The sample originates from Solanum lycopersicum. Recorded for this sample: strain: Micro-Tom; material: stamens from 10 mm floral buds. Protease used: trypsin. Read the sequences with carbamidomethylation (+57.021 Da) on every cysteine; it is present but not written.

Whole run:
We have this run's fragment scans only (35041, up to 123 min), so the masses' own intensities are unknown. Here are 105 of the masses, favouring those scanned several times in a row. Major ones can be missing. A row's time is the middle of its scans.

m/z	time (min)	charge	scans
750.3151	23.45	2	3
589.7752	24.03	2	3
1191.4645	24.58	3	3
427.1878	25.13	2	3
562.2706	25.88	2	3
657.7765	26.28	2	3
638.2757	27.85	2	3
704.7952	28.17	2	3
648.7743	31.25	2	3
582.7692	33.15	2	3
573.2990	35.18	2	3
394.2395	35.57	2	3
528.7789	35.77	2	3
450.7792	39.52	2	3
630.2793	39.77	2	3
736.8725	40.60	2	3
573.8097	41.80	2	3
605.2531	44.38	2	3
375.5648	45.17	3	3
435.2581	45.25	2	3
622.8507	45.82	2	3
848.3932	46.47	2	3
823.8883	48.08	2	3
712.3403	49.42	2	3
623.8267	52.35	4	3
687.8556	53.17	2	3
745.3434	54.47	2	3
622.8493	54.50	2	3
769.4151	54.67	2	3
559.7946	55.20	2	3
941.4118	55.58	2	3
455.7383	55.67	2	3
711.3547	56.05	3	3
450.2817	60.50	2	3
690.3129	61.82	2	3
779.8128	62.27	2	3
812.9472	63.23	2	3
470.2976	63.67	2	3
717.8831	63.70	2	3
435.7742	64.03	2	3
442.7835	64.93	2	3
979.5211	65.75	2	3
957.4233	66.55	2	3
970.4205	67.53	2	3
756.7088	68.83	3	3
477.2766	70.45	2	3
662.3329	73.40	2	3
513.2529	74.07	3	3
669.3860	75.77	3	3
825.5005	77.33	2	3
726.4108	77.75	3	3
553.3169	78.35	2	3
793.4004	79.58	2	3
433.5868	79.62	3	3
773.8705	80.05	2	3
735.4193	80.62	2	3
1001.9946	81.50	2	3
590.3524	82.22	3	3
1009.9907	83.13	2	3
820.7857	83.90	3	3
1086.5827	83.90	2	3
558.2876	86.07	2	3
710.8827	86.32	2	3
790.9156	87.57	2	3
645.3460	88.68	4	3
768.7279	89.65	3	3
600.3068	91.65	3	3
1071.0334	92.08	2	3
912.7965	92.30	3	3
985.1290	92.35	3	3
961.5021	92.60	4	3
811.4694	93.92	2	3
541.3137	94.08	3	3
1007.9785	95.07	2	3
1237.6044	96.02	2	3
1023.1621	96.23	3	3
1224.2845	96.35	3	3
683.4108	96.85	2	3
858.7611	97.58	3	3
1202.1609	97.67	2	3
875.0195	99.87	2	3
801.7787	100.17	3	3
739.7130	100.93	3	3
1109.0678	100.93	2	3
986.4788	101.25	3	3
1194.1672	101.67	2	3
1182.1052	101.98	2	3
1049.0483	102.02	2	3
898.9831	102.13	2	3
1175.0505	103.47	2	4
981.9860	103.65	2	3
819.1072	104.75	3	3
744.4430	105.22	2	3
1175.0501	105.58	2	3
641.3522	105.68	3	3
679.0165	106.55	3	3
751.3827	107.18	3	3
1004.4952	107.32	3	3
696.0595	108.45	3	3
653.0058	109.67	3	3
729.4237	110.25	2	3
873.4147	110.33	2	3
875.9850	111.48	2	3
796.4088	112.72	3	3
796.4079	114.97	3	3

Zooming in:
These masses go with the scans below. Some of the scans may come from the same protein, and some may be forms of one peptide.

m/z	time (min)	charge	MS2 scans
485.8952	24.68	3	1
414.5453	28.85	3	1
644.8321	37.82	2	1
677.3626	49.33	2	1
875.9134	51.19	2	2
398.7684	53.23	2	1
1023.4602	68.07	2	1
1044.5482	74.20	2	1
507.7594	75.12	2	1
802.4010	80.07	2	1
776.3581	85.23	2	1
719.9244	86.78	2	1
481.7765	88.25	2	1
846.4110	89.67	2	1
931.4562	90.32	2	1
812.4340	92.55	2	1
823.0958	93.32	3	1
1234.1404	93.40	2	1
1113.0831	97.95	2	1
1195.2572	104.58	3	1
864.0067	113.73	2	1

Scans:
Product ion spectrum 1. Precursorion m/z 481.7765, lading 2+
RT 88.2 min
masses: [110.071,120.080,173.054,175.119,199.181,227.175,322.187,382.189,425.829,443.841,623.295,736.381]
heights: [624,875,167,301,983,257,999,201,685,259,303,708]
Putative peptide: LIIWDFR
Confidence: firm
Source protein: Histone-binding protein RBBP4-like N-terminal domain-containing protein (LOC101266569, A0A3Q7EU86)
What each peak is:
- 322.187: y2
- 199.181: a2
- 120.080: immonium F
- 736.381: y5
- 623.295: y4
- 175.119: y1
- 227.175: b2

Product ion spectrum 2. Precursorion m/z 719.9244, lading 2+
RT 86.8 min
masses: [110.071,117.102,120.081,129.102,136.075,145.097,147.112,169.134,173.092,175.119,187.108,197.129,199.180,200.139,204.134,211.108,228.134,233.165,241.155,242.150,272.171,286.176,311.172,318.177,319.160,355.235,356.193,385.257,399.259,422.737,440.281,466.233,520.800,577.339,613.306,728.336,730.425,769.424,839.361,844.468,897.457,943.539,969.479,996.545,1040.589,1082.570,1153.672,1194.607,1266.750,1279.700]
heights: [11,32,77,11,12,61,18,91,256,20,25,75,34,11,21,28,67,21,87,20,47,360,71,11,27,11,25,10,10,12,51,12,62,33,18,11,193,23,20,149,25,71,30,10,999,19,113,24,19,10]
Putative peptide: TAILPVNPTFLPR
Confidence: firm
Source protein: RRM domain-containing protein (LOC101267622, A0A3Q7HG52)
What each peak is:
- 1040.589: y9
- 286.176: b3
- 173.092: b2
- 730.425: y6
- 844.468: y7
- 1153.672: y10
- 169.134: int. PV-CO
- 120.081: immonium F
- 197.129: int. PV
- 943.539: y8
- 311.172: int. PVN
- 520.800: y9²⁺
- 145.097: a2
- 272.171: y2
- 577.339: y10²⁺
- 175.119: y1
- 1266.750: y11
- 422.737: y7²⁺
- 385.257: y3
- 399.259: b4

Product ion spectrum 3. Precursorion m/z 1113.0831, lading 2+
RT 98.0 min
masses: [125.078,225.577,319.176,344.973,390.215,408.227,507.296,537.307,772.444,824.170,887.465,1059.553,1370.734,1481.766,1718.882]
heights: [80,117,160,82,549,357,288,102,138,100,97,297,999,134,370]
Putative peptide: no reliable match

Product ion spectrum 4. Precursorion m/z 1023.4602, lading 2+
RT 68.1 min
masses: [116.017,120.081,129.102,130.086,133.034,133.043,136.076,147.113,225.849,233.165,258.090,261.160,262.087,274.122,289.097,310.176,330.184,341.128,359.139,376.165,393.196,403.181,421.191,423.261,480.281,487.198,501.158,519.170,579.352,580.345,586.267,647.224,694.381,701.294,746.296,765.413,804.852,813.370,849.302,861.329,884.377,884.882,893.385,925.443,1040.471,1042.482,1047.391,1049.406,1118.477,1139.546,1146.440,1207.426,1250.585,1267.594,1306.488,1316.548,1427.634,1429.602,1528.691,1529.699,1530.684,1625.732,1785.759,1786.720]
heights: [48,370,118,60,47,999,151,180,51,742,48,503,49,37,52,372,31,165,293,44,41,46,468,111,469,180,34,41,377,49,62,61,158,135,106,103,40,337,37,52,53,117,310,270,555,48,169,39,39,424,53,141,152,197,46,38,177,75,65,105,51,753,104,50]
Putative peptide: FICPTCQVDCADVGLYK
Confidence: firm
Source protein: Uncharacterized protein (LOC101244265, A0A3Q7FP19)
What each peak is:
- 133.043: immonium C(cam)
- 1625.732: y14
- 233.165: a2
- 1040.471: y9
- 261.160: b2
- 480.281: y4
- 421.191: b3
- 1139.546: y10
- 579.352: y5
- 310.176: y2
- 120.081: immonium F
- 813.370: y14²⁺
- 893.385: y15²⁺
- 359.139: int. CPT
- 925.443: y8
- 1267.594: y11
- 147.113: y1
- 487.198: int. PTCQ
- 1427.634: y12
- 341.128: int. CPT-H2O
- 694.381: y6
- 1250.585: y11-NH3
- 136.076: immonium Y
- 701.294: int. PTCQVD
- 129.102: y1-H2O
- 884.882: y15-NH3²⁺
- 423.261: y3
- 1529.699: y13 13C
- 1785.759: y15
- 765.413: y7
- 1528.691: y13
- 586.267: int. PTCQV
- 130.086: y1-NH3
- 884.377: y15-H2O²⁺
- 289.097: int. CQ
- 262.087: int. TC
- 258.090: int. CP
- 403.181: b3-H2O
- 519.170: int. CPTC
- 393.196: a3
- 804.852: y14-NH3²⁺
- 274.122: int. IC

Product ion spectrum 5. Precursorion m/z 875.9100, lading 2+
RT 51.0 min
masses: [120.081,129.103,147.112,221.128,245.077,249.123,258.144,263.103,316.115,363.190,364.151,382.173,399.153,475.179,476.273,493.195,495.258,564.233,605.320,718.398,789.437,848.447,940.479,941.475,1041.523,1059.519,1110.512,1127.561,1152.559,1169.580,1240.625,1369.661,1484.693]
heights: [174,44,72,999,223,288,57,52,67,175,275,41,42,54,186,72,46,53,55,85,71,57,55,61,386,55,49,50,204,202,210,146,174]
Putative peptide: not identified

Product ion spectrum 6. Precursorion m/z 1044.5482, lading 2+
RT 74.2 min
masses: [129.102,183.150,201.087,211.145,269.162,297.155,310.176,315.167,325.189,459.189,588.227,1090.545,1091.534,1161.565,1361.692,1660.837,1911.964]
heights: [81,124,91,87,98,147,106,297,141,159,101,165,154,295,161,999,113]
Putative peptide: AGSVIPTTSLAGSEVSVDEIR
Confidence: good
Source protein: Protein SSUH2 homolog (LOC101259068, A0A3Q7I0J3)
What each peak is:
- 1660.837: y16
- 315.167: b4
- 1161.565: y11
- 1090.545: y10
- 1361.692: y13
- 297.155: b4-H2O
- 183.150: int. IP-CO
- 211.145: int. IP

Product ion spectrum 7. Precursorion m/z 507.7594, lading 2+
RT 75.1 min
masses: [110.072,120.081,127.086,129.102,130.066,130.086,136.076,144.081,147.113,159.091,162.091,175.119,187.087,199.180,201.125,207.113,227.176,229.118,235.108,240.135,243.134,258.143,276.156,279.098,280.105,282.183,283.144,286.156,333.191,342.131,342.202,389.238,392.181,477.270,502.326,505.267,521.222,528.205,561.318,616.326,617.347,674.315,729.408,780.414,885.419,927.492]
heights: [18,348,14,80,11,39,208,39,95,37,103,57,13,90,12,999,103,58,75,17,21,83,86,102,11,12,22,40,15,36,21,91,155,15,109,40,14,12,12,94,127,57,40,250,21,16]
Putative peptide: SFYDLLEK
Confidence: firm
Source protein: Cytochrome c oxidase subunit 5C (LOC101267055, A0A3Q7EHH2)
What each peak is:
- 207.113: a2
- 120.081: immonium F
- 780.414: y6
- 136.076: immonium Y
- 392.181: int. YDL
- 617.347: y5
- 502.326: y4
- 227.176: int. LL
- 279.098: int. YD
- 147.113: y1
- 389.238: y3
- 199.180: int. LL-CO
- 276.156: y2
- 258.143: y2-H2O
- 129.102: y1-H2O
- 235.108: b2
- 229.118: int. DL
- 505.267: int. YDLL
- 130.086: y1-NH3
- 342.202: int. DLL
- 243.134: int. LE
- 927.492: y7
- 201.125: int. DL-CO

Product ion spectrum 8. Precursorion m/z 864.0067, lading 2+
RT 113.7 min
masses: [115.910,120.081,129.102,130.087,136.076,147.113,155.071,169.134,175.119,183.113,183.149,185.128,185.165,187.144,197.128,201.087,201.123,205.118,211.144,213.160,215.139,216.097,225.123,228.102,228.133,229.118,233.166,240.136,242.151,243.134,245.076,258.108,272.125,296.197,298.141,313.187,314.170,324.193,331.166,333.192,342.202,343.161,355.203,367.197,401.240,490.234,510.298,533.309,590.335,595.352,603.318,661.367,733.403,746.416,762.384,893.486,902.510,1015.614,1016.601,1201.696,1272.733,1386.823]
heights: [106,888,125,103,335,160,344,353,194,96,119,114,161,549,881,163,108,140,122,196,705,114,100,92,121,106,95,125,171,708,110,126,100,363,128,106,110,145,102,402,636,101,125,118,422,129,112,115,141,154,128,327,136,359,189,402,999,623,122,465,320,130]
Putative peptide: EIVIASVLGLAAGSLWK
Confidence: firm
Source protein: Cytochrome c oxidase subunit 5C (LOC101267055, A0A3Q7EHH2)
What each peak is:
- 902.510: y9
- 243.134: b2
- 215.139: a2
- 342.202: b3
- 1201.696: y12
- 333.192: y2
- 661.367: y6
- 1272.733: y13
- 242.151: int. GLA
- 147.113: y1
- 595.352: b6-H2O
- 324.193: b3-H2O
- 590.335: y5
- 129.102: y1-H2O
- 533.309: y4
- 216.097: int. AGS
- 313.187: int. GLAA
- 130.087: y1-NH3
- 225.123: b2-H2O

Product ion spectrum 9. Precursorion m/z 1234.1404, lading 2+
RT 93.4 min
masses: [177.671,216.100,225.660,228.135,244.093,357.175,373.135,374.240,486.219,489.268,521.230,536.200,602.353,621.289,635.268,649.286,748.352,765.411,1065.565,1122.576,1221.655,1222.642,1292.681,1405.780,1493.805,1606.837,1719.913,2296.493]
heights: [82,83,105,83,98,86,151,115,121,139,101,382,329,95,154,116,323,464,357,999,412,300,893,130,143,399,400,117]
Putative peptide: INEEYVINSIAVGGGSVYLDNIK
Confidence: firm
Source protein: Uncharacterized protein (LOC101244265, A0A3Q7FP19)
What each peak is:
- 1122.576: y11
- 1292.681: y13
- 765.411: y6
- 1221.655: y12
- 1719.913: y17
- 1606.837: y16
- 536.200: int. NEEY
- 1065.565: y10
- 602.353: y5
- 748.352: b6
- 373.135: int. NEE
- 489.268: y4
- 1405.780: y14
- 486.219: b4
- 649.286: b5
- 374.240: y3
- 244.093: int. NE
- 621.289: a5
- 357.175: b3
- 228.135: b2
- 216.100: int. NE-CO

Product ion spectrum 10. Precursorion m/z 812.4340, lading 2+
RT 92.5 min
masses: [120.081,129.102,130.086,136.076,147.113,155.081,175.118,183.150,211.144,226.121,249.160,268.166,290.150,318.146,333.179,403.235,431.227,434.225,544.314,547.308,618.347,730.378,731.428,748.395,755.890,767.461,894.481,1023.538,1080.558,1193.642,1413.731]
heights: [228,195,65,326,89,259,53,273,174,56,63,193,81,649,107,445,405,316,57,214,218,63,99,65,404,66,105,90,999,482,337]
Putative peptide: unassigned

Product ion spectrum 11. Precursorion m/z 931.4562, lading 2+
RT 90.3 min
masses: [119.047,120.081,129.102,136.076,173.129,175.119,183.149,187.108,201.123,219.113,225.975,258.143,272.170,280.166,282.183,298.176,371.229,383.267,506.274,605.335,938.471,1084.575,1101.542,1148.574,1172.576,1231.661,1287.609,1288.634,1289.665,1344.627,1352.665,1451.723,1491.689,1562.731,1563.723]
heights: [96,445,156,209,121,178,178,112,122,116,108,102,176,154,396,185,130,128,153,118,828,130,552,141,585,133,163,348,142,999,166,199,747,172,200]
Putative peptide: VSIAFGDAYGFEVYAPR
Confidence: firm
Source protein: Uncharacterized protein (A0A3Q7EQ62)
What each peak is:
- 1344.627: y12
- 938.471: y8
- 1491.689: y13
- 1172.576: y10
- 1101.542: y9
- 120.081: immonium F
- 282.183: b3-H2O
- 136.076: immonium Y
- 1563.723: y14 13C
- 175.119: y1
- 272.170: y2
- 1562.731: y14
- 1287.609: y11
- 506.274: y4
- 371.229: b4
- 201.123: int. SI
- 173.129: int. SI-CO
- 605.335: y5
- 219.113: int. AF
- 187.108: b2

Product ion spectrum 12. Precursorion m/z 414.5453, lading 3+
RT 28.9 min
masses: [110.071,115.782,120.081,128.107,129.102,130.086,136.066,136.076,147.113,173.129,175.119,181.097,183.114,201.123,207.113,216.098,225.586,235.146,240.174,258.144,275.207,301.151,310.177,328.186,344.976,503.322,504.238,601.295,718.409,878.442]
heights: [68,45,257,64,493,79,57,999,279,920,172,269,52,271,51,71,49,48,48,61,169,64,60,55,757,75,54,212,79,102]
Putative peptide: TVYCTNIDKK
Confidence: firm
Source protein: RRM domain-containing protein (LOC101267622, A0A3Q7HG52)
What each peak is:
- 136.076: immonium Y
- 173.129: a2
- 129.102: y1-H2O
- 147.113: y1
- 201.123: b2
- 275.207: y2
- 878.442: y7
- 718.409: y6
- 130.086: y1-NH3
- 503.322: y4
- 216.098: int. TN
- 183.114: b2-H2O

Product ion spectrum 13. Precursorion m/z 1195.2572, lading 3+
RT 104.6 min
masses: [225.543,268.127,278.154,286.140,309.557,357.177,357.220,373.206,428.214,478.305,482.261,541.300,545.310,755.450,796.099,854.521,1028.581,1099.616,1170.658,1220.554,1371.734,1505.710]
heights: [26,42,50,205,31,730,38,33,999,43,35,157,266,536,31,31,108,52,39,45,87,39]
Putative peptide: not identified

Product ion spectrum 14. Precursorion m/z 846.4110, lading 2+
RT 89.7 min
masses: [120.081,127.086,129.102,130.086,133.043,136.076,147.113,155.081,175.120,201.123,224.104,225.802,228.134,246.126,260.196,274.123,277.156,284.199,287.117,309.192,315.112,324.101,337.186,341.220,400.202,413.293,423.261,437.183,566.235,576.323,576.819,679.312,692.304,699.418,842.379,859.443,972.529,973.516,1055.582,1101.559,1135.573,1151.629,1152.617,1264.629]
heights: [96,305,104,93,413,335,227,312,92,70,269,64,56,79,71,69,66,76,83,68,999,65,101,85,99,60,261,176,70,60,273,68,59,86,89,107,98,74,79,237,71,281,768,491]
Putative peptide: GPCIYEICYLYLK
Confidence: firm
Source protein: Uncharacterized protein (A0A3Q7EQ62)
What each peak is:
- 315.112: b3
- 1264.629: y9
- 133.043: immonium C(cam)
- 136.076: immonium Y
- 155.081: b2
- 127.086: a2
- 423.261: y3
- 1101.559: y8
- 147.113: y1
- 437.183: int. CIY
- 859.443: y6
- 129.102: y1-H2O
- 972.529: y7
- 130.086: y1-NH3
- 287.117: a3
- 246.126: int. CI-CO
- 260.196: y2
- 274.123: int. CI
- 277.156: int. IY
- 324.101: int. CY

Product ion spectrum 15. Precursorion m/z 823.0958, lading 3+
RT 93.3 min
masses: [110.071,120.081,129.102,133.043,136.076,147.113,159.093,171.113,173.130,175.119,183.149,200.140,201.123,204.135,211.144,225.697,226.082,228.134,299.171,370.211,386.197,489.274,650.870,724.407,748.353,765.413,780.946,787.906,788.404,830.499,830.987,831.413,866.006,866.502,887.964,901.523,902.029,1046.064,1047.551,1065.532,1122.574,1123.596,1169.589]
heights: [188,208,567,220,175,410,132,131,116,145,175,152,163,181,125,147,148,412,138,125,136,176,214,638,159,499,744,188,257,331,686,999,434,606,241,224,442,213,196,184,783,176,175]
Same neutral mass as scan 9, in a different charge state and at about the same time. The peaks in common include that scan's b2, b6, y6 and y11.
Putative peptide: INEEYVINSIAVGGGSVYLDNIK
Confidence: good
Source protein: Uncharacterized protein (LOC101244265, A0A3Q7FP19)
What each peak is:
- 1122.574: y11
- 129.102: y1-H2O
- 765.413: y6
- 228.134: b2
- 147.113: y1
- 1047.551: y10-H2O
- 136.076: immonium Y
- 748.353: b6
- 200.140: a2

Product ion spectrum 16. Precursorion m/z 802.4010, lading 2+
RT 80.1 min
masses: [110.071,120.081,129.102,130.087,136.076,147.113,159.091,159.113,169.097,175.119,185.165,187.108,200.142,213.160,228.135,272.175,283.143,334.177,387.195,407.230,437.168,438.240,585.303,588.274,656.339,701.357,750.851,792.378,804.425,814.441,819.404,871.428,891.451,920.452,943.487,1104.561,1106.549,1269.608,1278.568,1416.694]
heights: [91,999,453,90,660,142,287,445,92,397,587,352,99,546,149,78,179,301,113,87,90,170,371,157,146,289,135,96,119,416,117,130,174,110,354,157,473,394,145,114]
Putative peptide: LVLNDETYAFGFSK
Confidence: firm
Source protein: Uncharacterized protein (LOC101244265, A0A3Q7FP19)
What each peak is:
- 120.081: immonium F
- 136.076: immonium Y
- 185.165: a2
- 213.160: b2
- 129.102: y1-H2O
- 585.303: y5
- 438.240: y4
- 656.339: y6
- 1278.568: y11
- 147.113: y1
- 819.404: y7
- 920.452: y8
- 130.087: y1-NH3

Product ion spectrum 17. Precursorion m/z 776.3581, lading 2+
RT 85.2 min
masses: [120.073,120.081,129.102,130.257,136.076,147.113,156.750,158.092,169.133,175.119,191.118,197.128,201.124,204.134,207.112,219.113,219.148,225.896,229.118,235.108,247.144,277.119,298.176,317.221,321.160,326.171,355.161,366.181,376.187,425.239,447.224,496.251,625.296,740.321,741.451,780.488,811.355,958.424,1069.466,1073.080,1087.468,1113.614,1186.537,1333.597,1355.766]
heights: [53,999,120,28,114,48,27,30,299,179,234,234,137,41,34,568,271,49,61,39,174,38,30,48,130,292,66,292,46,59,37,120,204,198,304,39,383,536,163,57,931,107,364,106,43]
Putative peptide: FAFVEFADEYSAR
Confidence: firm
Source protein: RRM domain-containing protein (LOC101267622, A0A3Q7HG52)
What each peak is:
- 120.081: immonium F
- 1087.468: y9
- 219.113: b2
- 958.424: y8
- 811.355: y7
- 1186.537: y10
- 366.181: b3
- 219.148: int. FV-CO
- 191.118: a2
- 625.296: y5
- 740.321: y6
- 175.119: y1
- 247.144: int. FV
- 1069.466: y9-H2O
- 201.124: int. VE-CO
- 496.251: y4
- 136.076: immonium Y
- 1333.597: y11
- 229.118: int. VE
- 376.187: int. FVE
- 277.119: int. EF
- 447.224: int. AFVE
- 158.092: y1-NH3

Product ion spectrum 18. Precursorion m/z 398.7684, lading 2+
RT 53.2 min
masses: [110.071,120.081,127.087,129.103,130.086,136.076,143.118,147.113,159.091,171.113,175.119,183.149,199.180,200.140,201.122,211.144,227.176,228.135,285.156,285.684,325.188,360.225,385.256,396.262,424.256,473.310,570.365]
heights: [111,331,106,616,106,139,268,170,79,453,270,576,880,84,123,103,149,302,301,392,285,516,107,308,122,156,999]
Putative peptide: ILPIGGVK
Confidence: good
Source protein: Lon protease homolog, mitochondrial (LOC101264562, A0A3Q7IDE9)
What each peak is:
- 570.365: y6
- 199.180: a2
- 129.103: y1-H2O
- 183.149: int. LP-CO
- 360.225: y4
- 171.113: int. IG
- 285.684: y6²⁺
- 228.135: int. IGG
- 325.188: int. PIGG
- 143.118: int. IG-CO
- 147.113: y1
- 473.310: y5
- 227.176: b2
- 424.256: int. PIGGV
- 130.086: y1-NH3
- 211.144: int. LP

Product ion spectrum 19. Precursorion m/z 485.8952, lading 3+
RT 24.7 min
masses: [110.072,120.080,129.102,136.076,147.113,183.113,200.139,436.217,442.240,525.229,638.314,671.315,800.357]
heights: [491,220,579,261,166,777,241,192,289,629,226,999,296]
Putative peptide: QVEGEIEGGDAHSK
Confidence: good
Source protein: Lon protease homolog, mitochondrial (LOC101264562, A0A3Q7IDE9)
What each peak is:
- 671.315: y7
- 525.229: b5-H2O
- 129.102: y1-H2O
- 110.072: immonium H
- 800.357: y8
- 442.240: y4
- 200.139: a2
- 638.314: b6-H2O
- 147.113: y1

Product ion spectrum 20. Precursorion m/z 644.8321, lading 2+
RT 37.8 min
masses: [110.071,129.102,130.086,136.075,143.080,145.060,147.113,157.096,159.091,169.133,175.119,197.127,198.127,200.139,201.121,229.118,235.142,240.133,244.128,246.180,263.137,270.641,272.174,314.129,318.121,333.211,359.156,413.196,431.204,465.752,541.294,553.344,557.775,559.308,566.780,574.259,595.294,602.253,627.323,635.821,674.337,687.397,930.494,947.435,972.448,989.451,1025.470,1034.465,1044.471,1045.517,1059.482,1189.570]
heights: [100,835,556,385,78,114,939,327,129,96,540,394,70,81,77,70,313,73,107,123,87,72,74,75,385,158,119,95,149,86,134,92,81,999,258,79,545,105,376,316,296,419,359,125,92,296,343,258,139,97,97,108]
Putative peptide: VGSDGWKPESVK
Confidence: firm
Source protein: Uncharacterized protein (A0A3Q7EQ62)
What each peak is:
- 559.308: y5
- 147.113: y1
- 129.102: a2
- 130.086: y1-NH3
- 595.294: y11²⁺
- 687.397: y6
- 930.494: y8
- 1025.470: b10-H2O
- 157.096: b2
- 635.821: prec-H2O²⁺
- 566.780: y10²⁺
- 333.211: y3
- 541.294: y5-H2O
- 159.091: immonium W
- 246.180: y2
- 359.156: b4
- 145.060: int. GS
- 1189.570: y11
- 244.128: b3
- 602.253: b6
- 1045.517: y9
- 465.752: y8²⁺
- 557.775: y10-H2O²⁺
- 574.259: a6

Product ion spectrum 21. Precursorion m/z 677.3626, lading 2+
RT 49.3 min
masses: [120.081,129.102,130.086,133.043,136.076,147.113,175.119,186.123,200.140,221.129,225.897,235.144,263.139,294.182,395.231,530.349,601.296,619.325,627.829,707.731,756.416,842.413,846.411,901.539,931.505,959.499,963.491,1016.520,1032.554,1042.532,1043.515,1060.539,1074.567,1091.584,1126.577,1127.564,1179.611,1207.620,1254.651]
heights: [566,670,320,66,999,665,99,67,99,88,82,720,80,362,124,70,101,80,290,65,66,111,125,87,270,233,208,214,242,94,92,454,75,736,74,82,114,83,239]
Putative peptide: VYGSDRPAITFK
Confidence: firm
Source protein: Uncharacterized protein (A0A3Q7EQ62)
What each peak is:
- 136.076: immonium Y
- 1091.584: y10
- 235.144: a2
- 129.102: y1-H2O
- 147.113: y1
- 120.081: immonium F
- 1060.539: b10
- 294.182: y2
- 130.086: y1-NH3
- 627.829: y11²⁺
- 931.505: a9
- 1032.554: a10
- 1254.651: y11
- 959.499: b9
- 846.411: b8
- 395.231: y3
- 1179.611: a11
- 1042.532: b10-H2O
- 1043.515: b10-NH3
- 1207.620: b11
- 263.139: b2
- 619.325: y11-NH3²⁺
- 1074.567: y10-NH3

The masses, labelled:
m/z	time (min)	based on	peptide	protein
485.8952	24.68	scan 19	QVEGEIEGGDAHSK	Lon protease homolog, mitochondrial (A0A3Q7IDE9)
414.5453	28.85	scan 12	TVYCTNIDKK	RRM domain-containing protein (A0A3Q7HG52)
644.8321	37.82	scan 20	VGSDGWKPESVK	Uncharacterized protein (A0A3Q7EQ62)
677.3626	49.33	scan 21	VYGSDRPAITFK	Uncharacterized protein (A0A3Q7EQ62)
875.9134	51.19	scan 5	unassigned	-
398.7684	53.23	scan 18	ILPIGGVK	Lon protease homolog, mitochondrial (A0A3Q7IDE9)
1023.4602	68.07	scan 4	FICPTCQVDCADVGLYK	Uncharacterized protein (A0A3Q7FP19)
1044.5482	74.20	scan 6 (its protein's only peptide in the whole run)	AGSVIPTTSLAGSEVSVDEIR	Protein SSUH2 homolog (A0A3Q7I0J3) (rests on one peptide)
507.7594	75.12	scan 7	SFYDLLEK	Cytochrome c oxidase subunit 5C (A0A3Q7EHH2)
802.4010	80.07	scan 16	LVLNDETYAFGFSK	Uncharacterized protein (A0A3Q7FP19)
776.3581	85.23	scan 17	FAFVEFADEYSAR	RRM domain-containing protein (A0A3Q7HG52)
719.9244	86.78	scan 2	TAILPVNPTFLPR	RRM domain-containing protein (A0A3Q7HG52)
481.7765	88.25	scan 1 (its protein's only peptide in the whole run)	LIIWDFR	Histone-binding protein RBBP4-like N-terminal domain-containing protein (A0A3Q7EU86) (rests on one peptide)
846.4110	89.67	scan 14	GPCIYEICYLYLK	Uncharacterized protein (A0A3Q7EQ62)
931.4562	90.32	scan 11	VSIAFGDAYGFEVYAPR	Uncharacterized protein (A0A3Q7EQ62)
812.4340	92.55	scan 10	unassigned	-
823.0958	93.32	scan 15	INEEYVINSIAVGGGSVYLDNIK	Uncharacterized protein (A0A3Q7FP19)
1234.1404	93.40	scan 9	INEEYVINSIAVGGGSVYLDNIK	Uncharacterized protein (A0A3Q7FP19)
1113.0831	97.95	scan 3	unassigned	-
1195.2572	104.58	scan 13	unassigned	-
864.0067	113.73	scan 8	EIVIASVLGLAAGSLWK	Cytochrome c oxidase subunit 5C (A0A3Q7EHH2)

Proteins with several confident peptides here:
- Scans 2, 12 and 17: 3 peptides of RRM domain-containing protein (LOC101267622, A0A3Q7HG52). These scans cover residues 193-205, 227-239 and 250-259 of its 337 residues.
- Scans 4, 9, 15 and 16: 3 peptides of Uncharacterized protein (LOC101244265, A0A3Q7FP19). These scans cover residues 42-64, 181-197 and 204-217 of its 224 residues.
- Scans 7 and 8: 2 peptides of Cytochrome c oxidase subunit 5C (LOC101267055, A0A3Q7EHH2). These scans cover residues 19-35 and 47-54 of its 63 residues.
- Scans 11, 14, 20 and 21: 4 peptides of Uncharacterized protein (A0A3Q7EQ62). These scans cover residues 64-80, 101-113 and 115-138 of its 293 residues.
- Scans 18 and 19: 2 peptides of Lon protease homolog, mitochondrial (LOC101264562, A0A3Q7IDE9). These scans cover residues 73-86 and 914-921 of its 972 residues.